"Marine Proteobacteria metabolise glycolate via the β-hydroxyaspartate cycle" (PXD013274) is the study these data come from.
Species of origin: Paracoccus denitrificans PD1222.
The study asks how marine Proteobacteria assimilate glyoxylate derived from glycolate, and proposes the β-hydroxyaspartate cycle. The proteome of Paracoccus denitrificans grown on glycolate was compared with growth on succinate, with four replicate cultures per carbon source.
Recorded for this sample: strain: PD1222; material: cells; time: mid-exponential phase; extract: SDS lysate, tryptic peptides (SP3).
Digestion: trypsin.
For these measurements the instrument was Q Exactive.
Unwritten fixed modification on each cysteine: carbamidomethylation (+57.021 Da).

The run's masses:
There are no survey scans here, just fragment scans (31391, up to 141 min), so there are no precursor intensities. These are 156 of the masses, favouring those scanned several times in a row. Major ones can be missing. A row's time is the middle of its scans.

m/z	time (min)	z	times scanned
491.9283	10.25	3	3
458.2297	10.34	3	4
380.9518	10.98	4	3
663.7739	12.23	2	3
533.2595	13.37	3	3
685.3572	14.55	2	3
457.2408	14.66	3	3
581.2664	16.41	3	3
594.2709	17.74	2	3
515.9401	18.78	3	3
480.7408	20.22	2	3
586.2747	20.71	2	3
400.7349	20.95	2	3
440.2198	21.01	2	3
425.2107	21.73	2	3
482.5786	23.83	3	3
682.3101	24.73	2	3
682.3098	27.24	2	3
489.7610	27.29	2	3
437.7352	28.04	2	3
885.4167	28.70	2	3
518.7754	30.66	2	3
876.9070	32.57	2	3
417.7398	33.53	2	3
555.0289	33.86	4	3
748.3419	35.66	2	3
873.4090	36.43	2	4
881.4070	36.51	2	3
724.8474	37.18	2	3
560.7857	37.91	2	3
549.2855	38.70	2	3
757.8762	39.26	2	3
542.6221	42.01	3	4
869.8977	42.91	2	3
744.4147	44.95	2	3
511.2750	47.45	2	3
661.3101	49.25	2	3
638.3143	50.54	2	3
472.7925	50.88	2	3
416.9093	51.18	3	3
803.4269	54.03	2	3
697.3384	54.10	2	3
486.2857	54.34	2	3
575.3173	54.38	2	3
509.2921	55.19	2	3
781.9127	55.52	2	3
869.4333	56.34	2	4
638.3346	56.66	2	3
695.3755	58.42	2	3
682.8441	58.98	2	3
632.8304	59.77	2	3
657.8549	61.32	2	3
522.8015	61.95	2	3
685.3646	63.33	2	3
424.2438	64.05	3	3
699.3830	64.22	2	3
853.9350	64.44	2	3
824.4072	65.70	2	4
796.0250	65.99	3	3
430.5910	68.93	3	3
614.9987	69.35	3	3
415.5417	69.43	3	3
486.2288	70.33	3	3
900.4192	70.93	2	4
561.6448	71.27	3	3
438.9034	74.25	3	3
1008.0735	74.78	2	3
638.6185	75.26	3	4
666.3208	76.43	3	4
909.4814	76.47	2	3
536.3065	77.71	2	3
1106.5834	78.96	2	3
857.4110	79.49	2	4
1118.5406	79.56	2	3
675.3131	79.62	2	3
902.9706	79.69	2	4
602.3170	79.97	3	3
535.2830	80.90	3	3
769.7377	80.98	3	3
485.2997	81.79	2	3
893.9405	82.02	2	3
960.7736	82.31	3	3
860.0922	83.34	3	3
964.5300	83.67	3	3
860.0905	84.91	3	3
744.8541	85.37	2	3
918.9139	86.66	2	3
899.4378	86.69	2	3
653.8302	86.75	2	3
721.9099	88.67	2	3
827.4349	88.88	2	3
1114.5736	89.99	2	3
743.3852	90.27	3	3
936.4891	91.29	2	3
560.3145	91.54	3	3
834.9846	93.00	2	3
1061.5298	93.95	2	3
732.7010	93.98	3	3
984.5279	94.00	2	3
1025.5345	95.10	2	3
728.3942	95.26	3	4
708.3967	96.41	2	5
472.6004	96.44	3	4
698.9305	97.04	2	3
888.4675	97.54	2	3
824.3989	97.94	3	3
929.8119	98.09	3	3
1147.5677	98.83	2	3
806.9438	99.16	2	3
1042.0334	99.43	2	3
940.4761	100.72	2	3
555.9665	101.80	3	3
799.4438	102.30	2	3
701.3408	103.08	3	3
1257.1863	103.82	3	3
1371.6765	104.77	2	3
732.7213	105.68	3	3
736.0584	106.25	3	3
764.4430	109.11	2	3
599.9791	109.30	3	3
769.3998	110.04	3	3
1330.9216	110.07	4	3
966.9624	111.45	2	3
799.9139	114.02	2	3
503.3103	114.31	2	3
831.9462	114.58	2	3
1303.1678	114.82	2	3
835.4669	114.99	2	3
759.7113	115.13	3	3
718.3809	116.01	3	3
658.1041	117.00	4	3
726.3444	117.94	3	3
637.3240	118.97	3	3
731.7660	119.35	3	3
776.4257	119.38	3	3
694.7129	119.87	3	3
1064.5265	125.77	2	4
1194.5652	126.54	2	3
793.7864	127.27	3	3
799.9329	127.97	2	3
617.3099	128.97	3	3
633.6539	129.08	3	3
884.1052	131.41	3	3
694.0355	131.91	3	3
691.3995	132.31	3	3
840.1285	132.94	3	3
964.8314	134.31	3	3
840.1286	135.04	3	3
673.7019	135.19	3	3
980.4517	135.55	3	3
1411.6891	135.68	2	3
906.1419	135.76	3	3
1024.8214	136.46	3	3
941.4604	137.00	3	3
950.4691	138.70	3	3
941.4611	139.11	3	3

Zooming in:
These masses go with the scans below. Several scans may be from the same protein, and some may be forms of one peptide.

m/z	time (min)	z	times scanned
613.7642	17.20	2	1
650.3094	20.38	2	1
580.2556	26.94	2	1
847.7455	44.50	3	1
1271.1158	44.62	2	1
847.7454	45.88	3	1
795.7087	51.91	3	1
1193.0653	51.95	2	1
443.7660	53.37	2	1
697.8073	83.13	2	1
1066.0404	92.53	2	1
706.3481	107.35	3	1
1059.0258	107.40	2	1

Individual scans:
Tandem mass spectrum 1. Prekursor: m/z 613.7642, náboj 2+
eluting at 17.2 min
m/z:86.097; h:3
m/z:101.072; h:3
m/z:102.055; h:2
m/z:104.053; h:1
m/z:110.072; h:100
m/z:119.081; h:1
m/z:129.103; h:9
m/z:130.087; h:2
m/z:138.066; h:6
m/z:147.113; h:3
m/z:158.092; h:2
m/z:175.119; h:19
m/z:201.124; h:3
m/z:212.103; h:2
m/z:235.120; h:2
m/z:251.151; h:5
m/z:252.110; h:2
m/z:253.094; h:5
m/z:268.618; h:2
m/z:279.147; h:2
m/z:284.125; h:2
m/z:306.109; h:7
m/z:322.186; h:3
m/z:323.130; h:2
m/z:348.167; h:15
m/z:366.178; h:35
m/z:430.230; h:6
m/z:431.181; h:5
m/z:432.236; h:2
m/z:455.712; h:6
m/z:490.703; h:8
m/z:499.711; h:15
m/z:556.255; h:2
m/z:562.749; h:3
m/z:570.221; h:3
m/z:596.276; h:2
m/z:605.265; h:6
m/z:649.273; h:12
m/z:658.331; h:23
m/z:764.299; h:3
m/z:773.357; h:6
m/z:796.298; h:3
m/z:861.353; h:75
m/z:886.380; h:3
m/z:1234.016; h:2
Candidate: DLHPDMNGGDR (95%)
Source protein: Heat shock protein DnaJ domain protein (Pden_1874, A1B375)
Interpreted peaks:
110.072: imm. H
861.353: y8
366.178: b3
175.119: y1
348.167: b3-H2O
499.711: y9^2
649.273: y6
490.703: y9-H2O^2
251.151: internal-LH
431.181: y8^2
764.299: y7
86.097: imm. L/I
201.124: a2
158.092: y1-NH3
556.255: y10^2
235.120: internal-HP
104.053: imm. M

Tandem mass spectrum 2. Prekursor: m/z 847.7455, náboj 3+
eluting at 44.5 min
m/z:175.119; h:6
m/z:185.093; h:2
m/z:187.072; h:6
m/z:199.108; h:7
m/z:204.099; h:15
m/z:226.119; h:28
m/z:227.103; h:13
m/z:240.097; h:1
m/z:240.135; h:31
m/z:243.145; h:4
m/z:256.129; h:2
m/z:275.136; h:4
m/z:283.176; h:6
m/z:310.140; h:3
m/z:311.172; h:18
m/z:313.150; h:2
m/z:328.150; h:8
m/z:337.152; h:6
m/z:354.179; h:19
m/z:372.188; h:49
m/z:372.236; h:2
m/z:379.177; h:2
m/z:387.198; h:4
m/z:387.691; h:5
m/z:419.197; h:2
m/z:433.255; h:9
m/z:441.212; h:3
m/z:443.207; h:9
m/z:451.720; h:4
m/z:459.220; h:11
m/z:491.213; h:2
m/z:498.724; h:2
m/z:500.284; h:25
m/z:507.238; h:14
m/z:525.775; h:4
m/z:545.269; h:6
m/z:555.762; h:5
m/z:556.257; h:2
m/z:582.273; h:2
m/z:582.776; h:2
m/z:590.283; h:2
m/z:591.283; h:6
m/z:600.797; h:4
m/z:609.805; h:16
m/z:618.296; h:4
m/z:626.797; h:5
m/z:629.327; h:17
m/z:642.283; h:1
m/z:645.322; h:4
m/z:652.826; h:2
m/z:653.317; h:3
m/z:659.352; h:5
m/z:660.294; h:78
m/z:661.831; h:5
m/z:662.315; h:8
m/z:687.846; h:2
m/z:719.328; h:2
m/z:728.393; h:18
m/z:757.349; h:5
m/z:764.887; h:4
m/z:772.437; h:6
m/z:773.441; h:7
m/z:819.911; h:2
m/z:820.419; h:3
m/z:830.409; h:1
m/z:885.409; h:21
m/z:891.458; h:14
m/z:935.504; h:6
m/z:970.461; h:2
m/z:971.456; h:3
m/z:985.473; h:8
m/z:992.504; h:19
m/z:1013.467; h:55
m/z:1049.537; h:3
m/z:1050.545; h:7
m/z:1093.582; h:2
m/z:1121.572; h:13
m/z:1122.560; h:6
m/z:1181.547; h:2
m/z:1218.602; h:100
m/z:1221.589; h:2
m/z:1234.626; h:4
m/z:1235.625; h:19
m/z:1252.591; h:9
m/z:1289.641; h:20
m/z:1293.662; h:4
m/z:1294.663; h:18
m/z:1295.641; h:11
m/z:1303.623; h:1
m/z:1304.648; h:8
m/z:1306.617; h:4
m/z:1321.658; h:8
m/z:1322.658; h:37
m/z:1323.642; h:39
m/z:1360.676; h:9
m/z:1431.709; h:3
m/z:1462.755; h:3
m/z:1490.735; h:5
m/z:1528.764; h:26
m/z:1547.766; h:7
Candidate: RTEGTDPQQPAAAPETYVEPVER (99%)
Source protein: Mucin-associated surface protein (Pden_4052, A1B9C4)
Interpreted peaks:
1218.602: y10
660.294: b6
1013.467: b9
1323.642: b13
240.135: internal-PAA
226.119: internal-PQ
1528.764: y14
500.284: y4
885.409: b8
1289.641: y11
354.179: internal-PQQ
992.504: y8
311.172: internal-PAAA
728.393: y6
629.327: y5
609.805: y10^2
891.458: y7
507.238: b9^2
227.103: internal-PE
1295.641: a13
1360.676: y12
1252.591: b12
443.207: b8^2
662.315: b13^2
985.473: a9
328.150: internal-PET
199.108: internal-PE-CO
591.283: b11^2
187.072: internal-EG
545.269: b5
175.119: y1
626.797: b12^2
555.762: b10^2
757.349: b7
764.887: y14^2
600.797: y10-H2O^2
387.198: b3
1306.617: b13-NH3
645.322: y11^2
1431.709: y13
310.140: internal-PET-H2O
653.317: b13-H2O^2
820.419: y15-H2O^2 M+1
1181.547: b11
379.177: b7^2
498.724: b9-NH3^2
819.911: y15-H2O^2
590.283: internal-PETYV
582.776: b11-H2O^2 M+1
491.213: internal-PETY
719.328: internal-PETYVE
582.273: b11-H2O^2
642.283: b6-H2O

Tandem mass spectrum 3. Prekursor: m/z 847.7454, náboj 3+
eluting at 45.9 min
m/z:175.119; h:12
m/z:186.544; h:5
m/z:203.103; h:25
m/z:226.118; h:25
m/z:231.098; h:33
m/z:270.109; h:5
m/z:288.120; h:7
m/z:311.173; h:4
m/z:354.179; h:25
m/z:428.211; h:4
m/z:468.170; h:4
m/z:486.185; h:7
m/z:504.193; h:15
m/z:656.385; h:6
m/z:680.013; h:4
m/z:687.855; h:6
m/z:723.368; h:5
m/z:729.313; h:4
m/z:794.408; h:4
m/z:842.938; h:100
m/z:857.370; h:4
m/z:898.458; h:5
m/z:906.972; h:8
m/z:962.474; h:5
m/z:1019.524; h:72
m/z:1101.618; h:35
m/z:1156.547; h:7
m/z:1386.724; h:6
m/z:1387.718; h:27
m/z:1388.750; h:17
Candidate: TEGTDPQQPAAAPETYVEPVERR (90%)
Source protein: Mucin-associated surface protein (Pden_4052, A1B9C4)
Interpreted peaks:
842.938: y15^2
1019.524: y18^2
231.098: b2
354.179: internal-PQQ
203.103: a2
226.118: internal-PQ
504.193: b5
175.119: y1
906.972: y16^2
288.120: b3
486.185: b5-H2O
656.385: y5
687.855: y11^2
723.368: y12^2
898.458: y16-NH3^2
962.474: y17-NH3^2
270.109: b3-H2O
857.370: b8
794.408: y14^2
729.313: b7
311.173: internal-PAAA

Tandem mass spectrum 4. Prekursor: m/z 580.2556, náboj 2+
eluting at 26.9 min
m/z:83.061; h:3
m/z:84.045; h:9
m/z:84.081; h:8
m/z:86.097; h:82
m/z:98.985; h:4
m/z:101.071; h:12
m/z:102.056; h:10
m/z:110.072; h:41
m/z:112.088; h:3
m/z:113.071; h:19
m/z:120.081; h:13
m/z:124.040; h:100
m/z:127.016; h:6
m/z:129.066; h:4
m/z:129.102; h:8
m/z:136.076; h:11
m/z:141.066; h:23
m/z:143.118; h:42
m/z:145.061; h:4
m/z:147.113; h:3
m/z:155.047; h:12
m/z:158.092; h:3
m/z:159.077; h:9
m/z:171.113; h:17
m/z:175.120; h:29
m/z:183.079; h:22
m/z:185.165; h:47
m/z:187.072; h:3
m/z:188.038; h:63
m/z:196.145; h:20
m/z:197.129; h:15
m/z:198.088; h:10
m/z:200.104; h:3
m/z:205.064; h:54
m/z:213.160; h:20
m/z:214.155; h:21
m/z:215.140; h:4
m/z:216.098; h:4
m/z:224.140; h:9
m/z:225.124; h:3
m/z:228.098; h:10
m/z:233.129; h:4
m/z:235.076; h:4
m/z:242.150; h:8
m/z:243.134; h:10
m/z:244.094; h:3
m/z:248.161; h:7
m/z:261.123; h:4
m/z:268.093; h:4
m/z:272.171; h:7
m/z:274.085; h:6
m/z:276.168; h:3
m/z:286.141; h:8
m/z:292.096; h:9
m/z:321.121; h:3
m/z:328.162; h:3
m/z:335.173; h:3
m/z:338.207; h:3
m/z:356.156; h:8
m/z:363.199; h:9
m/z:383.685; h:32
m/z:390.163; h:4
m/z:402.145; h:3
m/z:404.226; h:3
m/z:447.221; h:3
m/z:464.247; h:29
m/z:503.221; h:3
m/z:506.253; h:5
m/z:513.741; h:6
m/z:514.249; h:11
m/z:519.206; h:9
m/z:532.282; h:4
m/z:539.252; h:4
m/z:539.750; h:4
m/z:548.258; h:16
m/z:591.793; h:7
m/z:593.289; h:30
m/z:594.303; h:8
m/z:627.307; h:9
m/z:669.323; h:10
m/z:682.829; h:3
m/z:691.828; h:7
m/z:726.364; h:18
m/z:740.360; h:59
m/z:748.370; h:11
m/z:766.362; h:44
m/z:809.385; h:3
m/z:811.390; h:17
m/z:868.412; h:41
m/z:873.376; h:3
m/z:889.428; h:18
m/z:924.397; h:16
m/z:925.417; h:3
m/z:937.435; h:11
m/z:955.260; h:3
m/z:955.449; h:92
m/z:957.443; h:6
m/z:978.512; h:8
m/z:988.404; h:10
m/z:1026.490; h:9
Candidate: GM[+15.9949]SGAFETSTR (99%)
Source protein: Heat shock protein DnaJ domain protein (Pden_1874, A1B375)
Interpreted peaks:
955.449: y9
740.360: y6
205.064: b2
868.412: y8
593.289: y5
464.247: y4
175.120: y1
141.066: b2-CH4SO
811.390: y7
548.258: precursor-CH4SO^2
120.081: imm. F
937.435: y9-H2O
228.098: b3-CH4SO
198.088: internal-SGA-H2O
102.056: imm. E
363.199: y3
292.096: b3
84.045: imm. E-H2O
356.156: b5-CH4SO
274.085: b3-H2O
216.098: internal-SGA
112.088: imm. R-NH3
276.168: y2
158.092: y1-NH3
447.221: y4-NH3
402.145: b5-H2O
Likely interfering peptide: QLLEAGVHYGHQTQR/3 at m/z 579.63, with b2 242.150, y3 404.226, y4 532.282, y6 726.364, y7 889.428, y8 1026.490

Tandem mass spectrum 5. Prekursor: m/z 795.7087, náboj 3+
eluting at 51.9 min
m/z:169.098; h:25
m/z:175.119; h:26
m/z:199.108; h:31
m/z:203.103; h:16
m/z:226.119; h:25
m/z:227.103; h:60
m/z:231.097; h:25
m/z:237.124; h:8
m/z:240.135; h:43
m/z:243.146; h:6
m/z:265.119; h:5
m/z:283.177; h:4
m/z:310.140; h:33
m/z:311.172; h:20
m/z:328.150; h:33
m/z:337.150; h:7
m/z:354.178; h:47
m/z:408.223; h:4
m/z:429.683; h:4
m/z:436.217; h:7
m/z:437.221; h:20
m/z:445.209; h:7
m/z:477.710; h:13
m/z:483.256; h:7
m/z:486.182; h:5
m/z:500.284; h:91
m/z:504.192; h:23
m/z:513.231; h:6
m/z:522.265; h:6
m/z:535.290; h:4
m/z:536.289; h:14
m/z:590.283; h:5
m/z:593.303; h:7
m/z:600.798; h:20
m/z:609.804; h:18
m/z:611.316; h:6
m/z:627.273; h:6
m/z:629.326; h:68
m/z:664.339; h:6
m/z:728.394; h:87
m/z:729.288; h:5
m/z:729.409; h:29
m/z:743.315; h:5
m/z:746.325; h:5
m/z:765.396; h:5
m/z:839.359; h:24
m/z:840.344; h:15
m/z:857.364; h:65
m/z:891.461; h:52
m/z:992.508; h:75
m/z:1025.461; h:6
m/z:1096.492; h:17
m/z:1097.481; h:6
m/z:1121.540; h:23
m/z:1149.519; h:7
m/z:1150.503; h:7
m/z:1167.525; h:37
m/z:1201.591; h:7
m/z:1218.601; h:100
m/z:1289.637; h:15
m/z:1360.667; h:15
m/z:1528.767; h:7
Relative to scan 3, this peptide measures about 156.11 Da lighter. Shared peaks include that scan's b2, b5, b8 and y1. Moved by the same mass, divided by the ion's charge: that scan's y5 to 500.284 (y4 here), y11^2 to 609.804 (y10^2 here).
Candidate: TEGTDPQQPAAAPETYVEPVER (99%)
Source protein: Mucin-associated surface protein (Pden_4052, A1B9C4)
Interpreted peaks:
1218.601: y10
500.284: y4
728.394: y6
992.508: y8
629.326: y5
857.364: b8
227.103: internal-PE
891.461: y7
354.178: internal-PQQ
240.135: internal-PAA
1167.525: b12
310.140: internal-PET-H2O
328.150: internal-PET
199.108: internal-PE-CO
175.119: y1
231.097: b2
226.119: internal-PQ
169.098: internal-PA
839.359: b8-H2O
1121.540: y9
504.192: b5
311.172: internal-PAAA
600.798: y10-H2O^2
437.221: y7-H2O^2
609.804: y10^2
1096.492: b11
203.103: a2
1289.637: y11
1360.667: y12
840.344: b8-NH3
237.124: internal-TY-CO
593.303: internal-PQQPAA
483.256: y4-NH3
1150.503: b12-NH3
1528.767: y14
1149.519: b12-H2O
611.316: y5-H2O
1025.461: b10
522.265: internal-PQQPA
486.182: b5-H2O
590.283: internal-PETYV
265.119: internal-TY
408.223: internal-PAAAP

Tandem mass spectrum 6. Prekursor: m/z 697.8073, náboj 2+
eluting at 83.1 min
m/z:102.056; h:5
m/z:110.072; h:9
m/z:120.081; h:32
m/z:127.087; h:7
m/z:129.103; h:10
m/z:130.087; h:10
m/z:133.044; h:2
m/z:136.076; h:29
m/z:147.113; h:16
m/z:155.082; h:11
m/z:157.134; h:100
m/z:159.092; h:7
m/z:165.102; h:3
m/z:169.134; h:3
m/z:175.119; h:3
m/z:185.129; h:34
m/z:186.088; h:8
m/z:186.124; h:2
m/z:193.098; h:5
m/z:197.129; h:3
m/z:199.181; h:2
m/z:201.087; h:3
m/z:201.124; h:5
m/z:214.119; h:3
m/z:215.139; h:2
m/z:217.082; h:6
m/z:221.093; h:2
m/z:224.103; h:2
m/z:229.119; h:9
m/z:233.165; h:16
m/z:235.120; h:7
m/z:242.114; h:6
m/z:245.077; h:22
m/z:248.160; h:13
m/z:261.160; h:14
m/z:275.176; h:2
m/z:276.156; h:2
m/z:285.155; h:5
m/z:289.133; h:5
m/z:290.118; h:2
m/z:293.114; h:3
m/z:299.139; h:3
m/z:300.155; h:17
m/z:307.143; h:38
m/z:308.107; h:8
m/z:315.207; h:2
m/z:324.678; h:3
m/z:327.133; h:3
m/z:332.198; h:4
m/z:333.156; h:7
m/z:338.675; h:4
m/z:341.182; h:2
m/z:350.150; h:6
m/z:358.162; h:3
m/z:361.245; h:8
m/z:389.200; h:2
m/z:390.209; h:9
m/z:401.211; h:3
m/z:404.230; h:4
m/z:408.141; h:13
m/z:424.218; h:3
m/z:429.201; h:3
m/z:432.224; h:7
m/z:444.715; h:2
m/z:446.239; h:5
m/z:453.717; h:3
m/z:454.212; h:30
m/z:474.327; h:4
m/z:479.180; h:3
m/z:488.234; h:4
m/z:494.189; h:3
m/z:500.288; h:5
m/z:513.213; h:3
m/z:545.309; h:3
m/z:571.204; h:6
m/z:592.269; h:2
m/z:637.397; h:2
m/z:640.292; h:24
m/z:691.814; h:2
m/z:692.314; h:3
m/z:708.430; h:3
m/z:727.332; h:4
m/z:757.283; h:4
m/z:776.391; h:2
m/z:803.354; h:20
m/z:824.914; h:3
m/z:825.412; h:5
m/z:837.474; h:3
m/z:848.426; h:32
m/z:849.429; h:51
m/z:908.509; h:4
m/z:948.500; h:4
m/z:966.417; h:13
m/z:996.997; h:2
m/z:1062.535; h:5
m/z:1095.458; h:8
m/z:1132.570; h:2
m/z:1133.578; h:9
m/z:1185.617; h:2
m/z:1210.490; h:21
Candidate: ALDEYYWFCK (99%)
Source protein: Heat shock protein DnaJ domain protein (Pden_1874, A1B375)
Interpreted peaks:
157.134: a2
307.143: y2
185.129: b2
120.081: imm. F
454.212: y3
136.076: imm. Y
640.292: y4
245.077: internal-DE
1210.490: y8
803.354: y5
300.155: b3
147.113: y1
966.417: y6
408.141: internal-DEY
130.087: y1-NH3
129.103: y1-H2O
229.119: internal-LD
308.107: internal-FC
1095.458: y7
159.092: imm. W
571.204: internal-DEYY
350.150: internal-YW
217.082: internal-DE-CO
102.056: imm. E
201.124: internal-LD-CO
289.133: y2-H2O
293.114: internal-EY
327.133: internal-YY
429.201: b4
513.213: internal-YYW
494.189: internal-WFC
358.162: internal-LDE
299.139: internal-YY-CO
290.118: y2-NH3
133.044: imm. C(cam)
Likely interfering peptide: IFANVPVFDTGGR/2 at m/z 696.87, with y1 175.119, b2 261.160, b3 332.198, y4 390.209, b4 446.239, b5 545.309, y8 848.426, y11 1132.570

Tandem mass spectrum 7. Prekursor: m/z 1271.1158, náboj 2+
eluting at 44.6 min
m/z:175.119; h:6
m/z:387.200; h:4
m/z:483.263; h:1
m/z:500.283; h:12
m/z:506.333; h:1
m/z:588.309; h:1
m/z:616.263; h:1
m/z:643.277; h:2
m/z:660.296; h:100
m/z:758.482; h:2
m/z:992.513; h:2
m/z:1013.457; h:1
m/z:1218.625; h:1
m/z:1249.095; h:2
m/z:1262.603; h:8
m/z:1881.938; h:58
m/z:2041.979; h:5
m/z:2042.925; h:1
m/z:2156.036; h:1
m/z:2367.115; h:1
The same neutral mass as scan 2, in a different charge state and at about the same time. Shared peaks include scan 2's b3, b6, y1, y4 and y8.
Candidate: RTEGTDPQQPAAAPETYVEPVER (90%)
Source protein: Mucin-associated surface protein (Pden_4052, A1B9C4)
Interpreted peaks:
660.296: b6
1881.938: y17
500.283: y4
1262.603: precursor-NH3^2
175.119: y1
387.200: b3
992.513: y8
2367.115: b22

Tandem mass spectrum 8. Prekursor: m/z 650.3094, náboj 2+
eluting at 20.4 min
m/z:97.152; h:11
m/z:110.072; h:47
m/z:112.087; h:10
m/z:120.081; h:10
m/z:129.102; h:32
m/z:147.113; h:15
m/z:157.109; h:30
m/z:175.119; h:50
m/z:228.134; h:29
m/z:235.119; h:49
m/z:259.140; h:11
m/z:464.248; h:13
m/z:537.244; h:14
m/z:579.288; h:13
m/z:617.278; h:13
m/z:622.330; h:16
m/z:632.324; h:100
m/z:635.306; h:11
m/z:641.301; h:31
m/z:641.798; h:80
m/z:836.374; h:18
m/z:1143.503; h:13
Candidate: RGMSGAFETSTR (90%)
Source protein: Heat shock protein DnaJ domain protein (Pden_1874, A1B375)
Interpreted peaks:
641.798: precursor-NH3^2
175.119: y1
641.301: precursor-H2O^2
157.109: y1-H2O
836.374: b8
464.248: y4
1143.503: y11
259.140: y2-NH3
112.087: imm. R-NH3
120.081: imm. F

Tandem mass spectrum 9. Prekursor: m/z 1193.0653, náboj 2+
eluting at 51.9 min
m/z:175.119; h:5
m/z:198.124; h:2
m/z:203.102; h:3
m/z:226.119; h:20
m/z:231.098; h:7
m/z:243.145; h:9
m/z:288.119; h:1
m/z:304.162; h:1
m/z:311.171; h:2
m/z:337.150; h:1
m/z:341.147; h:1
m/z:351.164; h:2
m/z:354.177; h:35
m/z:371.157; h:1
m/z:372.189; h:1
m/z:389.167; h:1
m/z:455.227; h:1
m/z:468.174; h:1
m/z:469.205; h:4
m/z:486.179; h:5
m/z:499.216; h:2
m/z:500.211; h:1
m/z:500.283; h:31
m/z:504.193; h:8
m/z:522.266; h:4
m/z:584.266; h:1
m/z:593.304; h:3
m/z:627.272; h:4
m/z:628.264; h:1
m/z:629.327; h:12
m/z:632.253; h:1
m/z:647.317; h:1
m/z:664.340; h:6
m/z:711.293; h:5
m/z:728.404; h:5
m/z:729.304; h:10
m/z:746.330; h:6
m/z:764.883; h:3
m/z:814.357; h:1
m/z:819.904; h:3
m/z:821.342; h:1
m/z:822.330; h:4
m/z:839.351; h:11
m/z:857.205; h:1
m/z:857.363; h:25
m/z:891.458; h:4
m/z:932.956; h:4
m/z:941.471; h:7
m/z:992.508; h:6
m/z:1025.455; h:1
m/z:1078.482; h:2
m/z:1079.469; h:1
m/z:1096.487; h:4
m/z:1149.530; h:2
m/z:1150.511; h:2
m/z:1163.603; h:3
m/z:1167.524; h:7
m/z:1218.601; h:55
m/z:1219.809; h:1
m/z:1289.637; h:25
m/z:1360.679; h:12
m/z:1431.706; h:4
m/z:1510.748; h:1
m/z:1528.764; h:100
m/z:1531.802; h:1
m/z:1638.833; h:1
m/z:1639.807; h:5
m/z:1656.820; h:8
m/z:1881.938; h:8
The same neutral mass as scan 5, at another charge and at about the same time. Recurring here: scan 5's y4, y5, y7, y8, y10, y11, y12 and y14.
Candidate: TEGTDPQQPAAAPETYVEPVER (99%)
Source protein: Mucin-associated surface protein (Pden_4052, A1B9C4)
Interpreted peaks:
1528.764: y14
1218.601: y10
354.177: internal-PQQ
500.283: y4
857.363: b8
1289.637: y11
226.119: internal-PQ
1360.679: y12
629.327: y5
839.351: b8-H2O
729.304: b7
504.193: b5
1656.820: y15
1881.938: y17
941.471: y17^2
1167.524: b12
231.098: b2
992.508: y8
1639.807: y15-NH3
175.119: y1
711.293: b7-H2O
486.179: b5-H2O
1431.706: y13
932.956: y17-NH3^2
1096.487: b11
522.266: internal-PQQPA
891.458: y7
469.205: internal-DPQQ
203.102: a2
593.304: internal-PQQPAA
819.904: y15-H2O^2
764.883: y14^2
1150.511: b12-NH3
1078.482: b11-H2O
198.124: internal-PQ-CO
311.171: internal-PAAA
288.119: b3
1025.455: b10
1079.469: b11-NH3
1510.748: y14-H2O
371.157: b4-H2O
341.147: internal-DPQ
304.162: y2
389.167: b4

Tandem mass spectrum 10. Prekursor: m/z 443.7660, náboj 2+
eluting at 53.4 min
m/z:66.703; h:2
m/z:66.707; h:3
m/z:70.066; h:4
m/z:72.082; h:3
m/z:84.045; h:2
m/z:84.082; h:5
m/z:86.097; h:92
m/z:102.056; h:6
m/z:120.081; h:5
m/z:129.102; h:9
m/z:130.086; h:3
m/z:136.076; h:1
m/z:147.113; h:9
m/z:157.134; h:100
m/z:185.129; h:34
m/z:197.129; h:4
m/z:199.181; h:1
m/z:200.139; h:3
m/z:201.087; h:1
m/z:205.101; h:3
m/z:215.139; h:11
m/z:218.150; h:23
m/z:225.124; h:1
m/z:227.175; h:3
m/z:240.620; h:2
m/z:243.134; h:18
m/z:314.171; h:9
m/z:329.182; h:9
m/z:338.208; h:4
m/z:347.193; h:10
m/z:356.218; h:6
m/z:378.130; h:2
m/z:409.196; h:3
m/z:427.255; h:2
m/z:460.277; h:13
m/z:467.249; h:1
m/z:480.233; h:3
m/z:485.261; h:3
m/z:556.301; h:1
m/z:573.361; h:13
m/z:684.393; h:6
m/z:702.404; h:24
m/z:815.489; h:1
Candidate: ALEILEAK (99%)
Source protein: Heat shock protein DnaJ domain protein (Pden_1874, A1B375)
Interpreted peaks:
157.134: a2
86.097: imm. L/I
185.129: b2
702.404: y6
218.150: y2
243.134: internal-LE
460.277: y4
573.361: y5
215.139: internal-LE-CO
347.193: y3
147.113: y1
314.171: b3
129.102: y1-H2O
329.182: y3-H2O
102.056: imm. E
356.218: internal-LEI
684.393: y6-H2O
84.082: imm. K-NH3
338.208: internal-LEI-H2O
227.175: internal-IL
485.261: internal-EILE
200.139: y2-H2O
130.086: y1-NH3
427.255: b4
84.045: imm. E-H2O
201.087: internal-EA
199.181: internal-IL-CO
815.489: y7
225.124: internal-LE-H2O

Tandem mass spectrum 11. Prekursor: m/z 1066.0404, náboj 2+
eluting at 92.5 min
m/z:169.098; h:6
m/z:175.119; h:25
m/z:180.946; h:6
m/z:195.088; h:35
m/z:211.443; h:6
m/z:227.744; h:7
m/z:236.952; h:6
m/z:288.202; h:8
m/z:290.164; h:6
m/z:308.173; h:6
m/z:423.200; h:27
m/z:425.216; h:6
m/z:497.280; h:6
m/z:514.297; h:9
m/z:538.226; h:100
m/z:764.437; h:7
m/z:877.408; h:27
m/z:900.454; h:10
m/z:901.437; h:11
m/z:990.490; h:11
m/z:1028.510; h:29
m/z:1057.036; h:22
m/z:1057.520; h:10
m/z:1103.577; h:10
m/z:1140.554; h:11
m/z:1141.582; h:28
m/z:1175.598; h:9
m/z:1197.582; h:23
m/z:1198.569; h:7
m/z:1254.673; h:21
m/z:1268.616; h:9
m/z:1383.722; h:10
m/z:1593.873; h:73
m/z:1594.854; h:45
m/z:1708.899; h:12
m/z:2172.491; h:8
Candidate: HGIDDPLEILGANGTNPELR (99%)
Source protein: Heat shock protein DnaJ domain protein (Pden_1874, A1B375)
Interpreted peaks:
538.226: b5
1593.873: y15
195.088: b2
1028.510: y10
1141.582: y11
423.200: b4
877.408: b8
175.119: y1
1057.036: precursor-H2O^2
1254.673: y12
1708.899: y16
990.490: b9
1057.520: precursor-NH3^2
1383.722: y13
1103.577: b10
900.454: y8
514.297: y4
288.202: y2
497.280: y4-NH3
308.173: b3
290.164: b3-H2O

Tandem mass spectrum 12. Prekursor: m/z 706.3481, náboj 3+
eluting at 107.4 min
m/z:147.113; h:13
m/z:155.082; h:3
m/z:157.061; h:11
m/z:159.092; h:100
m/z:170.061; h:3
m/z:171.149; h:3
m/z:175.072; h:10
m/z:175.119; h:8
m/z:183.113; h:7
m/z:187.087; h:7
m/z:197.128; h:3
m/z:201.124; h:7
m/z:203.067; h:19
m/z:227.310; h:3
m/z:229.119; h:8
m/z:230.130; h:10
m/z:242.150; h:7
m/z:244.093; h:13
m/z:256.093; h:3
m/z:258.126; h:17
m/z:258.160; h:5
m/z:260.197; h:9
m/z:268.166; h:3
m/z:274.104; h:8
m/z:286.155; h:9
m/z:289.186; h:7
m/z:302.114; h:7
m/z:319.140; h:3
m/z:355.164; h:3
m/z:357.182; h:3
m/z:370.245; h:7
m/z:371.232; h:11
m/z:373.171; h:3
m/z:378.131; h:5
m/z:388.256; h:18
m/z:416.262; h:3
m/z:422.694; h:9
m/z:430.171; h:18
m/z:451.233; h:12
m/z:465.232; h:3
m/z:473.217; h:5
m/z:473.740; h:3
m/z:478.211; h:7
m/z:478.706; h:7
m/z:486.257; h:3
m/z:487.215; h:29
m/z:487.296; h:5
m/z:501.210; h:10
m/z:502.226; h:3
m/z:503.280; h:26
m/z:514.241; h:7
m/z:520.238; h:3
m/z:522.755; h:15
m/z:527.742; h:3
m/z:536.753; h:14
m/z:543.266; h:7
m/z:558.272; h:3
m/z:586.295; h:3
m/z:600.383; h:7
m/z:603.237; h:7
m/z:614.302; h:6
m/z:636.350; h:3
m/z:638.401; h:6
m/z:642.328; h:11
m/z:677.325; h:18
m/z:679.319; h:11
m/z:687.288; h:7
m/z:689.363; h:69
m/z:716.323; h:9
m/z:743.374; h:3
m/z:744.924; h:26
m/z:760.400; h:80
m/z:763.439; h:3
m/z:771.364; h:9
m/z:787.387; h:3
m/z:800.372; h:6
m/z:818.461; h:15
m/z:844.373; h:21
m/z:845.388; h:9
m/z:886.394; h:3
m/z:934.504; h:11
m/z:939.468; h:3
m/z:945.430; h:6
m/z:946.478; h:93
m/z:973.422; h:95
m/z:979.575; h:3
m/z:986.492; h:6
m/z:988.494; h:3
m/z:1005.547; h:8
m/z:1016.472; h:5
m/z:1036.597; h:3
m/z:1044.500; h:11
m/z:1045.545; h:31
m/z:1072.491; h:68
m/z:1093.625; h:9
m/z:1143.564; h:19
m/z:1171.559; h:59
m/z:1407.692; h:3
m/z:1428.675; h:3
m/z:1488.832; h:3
Candidate: SDEDRLQEVVWAWDQIK (99%)
Source protein: Heat shock protein DnaJ domain protein (Pden_1874, A1B375)
Interpreted peaks:
159.092: imm. W
973.422: b8
946.478: y7
760.400: y6
689.363: y5
1072.491: b9
1171.559: b10
1045.545: y8
487.215: b8^2
503.280: y4
844.373: b7
203.067: b2
1143.564: a10
388.256: y3
430.171: internal-WDQ
258.126: internal-WA
536.753: b9^2
147.113: y1
244.093: internal-DQ
371.232: y3-NH3
1044.500: a9
679.319: b11^2
230.130: internal-WA-CO
501.210: internal-AWDQ
175.072: a2
422.694: b7^2
716.323: b6
260.197: y2
286.155: internal-VW
229.119: internal-EV
370.245: y3-H2O
242.150: internal-LQ
478.211: b8-H2O^2
478.706: b8-NH3^2
302.114: internal-WD
201.124: internal-EV-CO
603.237: b5
945.430: a8
258.160: internal-VW-CO
465.232: y7-NH3^2
473.740: y7^2
1428.675: b12
486.257: y4-NH3
743.374: y6-NH3
527.742: b9-H2O^2

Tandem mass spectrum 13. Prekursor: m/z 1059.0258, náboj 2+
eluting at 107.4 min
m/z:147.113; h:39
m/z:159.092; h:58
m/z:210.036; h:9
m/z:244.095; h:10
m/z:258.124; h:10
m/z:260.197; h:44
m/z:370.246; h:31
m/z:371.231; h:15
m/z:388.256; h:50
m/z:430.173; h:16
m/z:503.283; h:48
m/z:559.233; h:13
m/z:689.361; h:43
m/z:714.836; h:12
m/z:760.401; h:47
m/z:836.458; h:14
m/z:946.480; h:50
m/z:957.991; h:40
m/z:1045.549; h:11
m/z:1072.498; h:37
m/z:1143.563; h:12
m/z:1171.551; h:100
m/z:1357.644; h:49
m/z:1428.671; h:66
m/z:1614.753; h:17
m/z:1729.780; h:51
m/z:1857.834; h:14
Same neutral mass as scan 12, in a different charge state and at about the same time. Shared peaks include that scan's y1, y2, y3, y4, y5, y6, y7 and y8.
Candidate: SDEDRLQEVVWAWDQIK (90%)
Source protein: Heat shock protein DnaJ domain protein (Pden_1874, A1B375)
Interpreted peaks:
1171.551: b10
1428.671: b12
159.092: imm. W
1729.780: b14
946.480: y7
388.256: y3
1357.644: b11
503.283: y4
760.401: y6
260.197: y2
689.361: y5
957.991: y15^2
147.113: y1
1072.498: b9
370.246: y3-H2O
1614.753: b13
430.173: internal-WDQ
371.231: y3-NH3
1857.834: b15
559.233: internal-WAWD
1143.563: a10
714.836: b12^2
1045.549: y8
244.095: internal-DQ
258.124: internal-WA

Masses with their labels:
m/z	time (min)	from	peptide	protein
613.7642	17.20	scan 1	DLHPDMNGGDR	Heat shock protein DnaJ domain protein (A1B375)
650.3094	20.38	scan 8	RGMSGAFETSTR	Heat shock protein DnaJ domain protein (A1B375)
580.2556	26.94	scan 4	GM[+15.9949]SGAFETSTR	Heat shock protein DnaJ domain protein (A1B375)
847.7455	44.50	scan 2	RTEGTDPQQPAAAPETYVEPVER	Mucin-associated surface protein (A1B9C4)
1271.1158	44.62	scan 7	RTEGTDPQQPAAAPETYVEPVER	Mucin-associated surface protein (A1B9C4)
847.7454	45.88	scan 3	TEGTDPQQPAAAPETYVEPVERR	Mucin-associated surface protein (A1B9C4)
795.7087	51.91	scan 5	TEGTDPQQPAAAPETYVEPVER	Mucin-associated surface protein (A1B9C4)
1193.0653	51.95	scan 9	TEGTDPQQPAAAPETYVEPVER	Mucin-associated surface protein (A1B9C4)
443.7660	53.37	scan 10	ALEILEAK	Heat shock protein DnaJ domain protein (A1B375)
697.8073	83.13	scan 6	ALDEYYWFCK	Heat shock protein DnaJ domain protein (A1B375)
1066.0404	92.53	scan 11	HGIDDPLEILGANGTNPELR	Heat shock protein DnaJ domain protein (A1B375)
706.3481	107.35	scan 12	SDEDRLQEVVWAWDQIK	Heat shock protein DnaJ domain protein (A1B375)
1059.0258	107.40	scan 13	SDEDRLQEVVWAWDQIK	Heat shock protein DnaJ domain protein (A1B375)

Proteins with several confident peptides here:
- Scans 1, 4, 6, 8, 10, 11, 12 and 13: 7 peptides of Heat shock protein DnaJ domain protein (Pden_1874, A1B375). These scans cover residues 25-36, 57-66, 116-135, 149-156 and 174-201 of its 208 residues.
- Scans 2, 3, 5, 7 and 9: 3 peptides of Mucin-associated surface protein (Pden_4052, A1B9C4). These scans cover residues 11-34 of its 234 residues.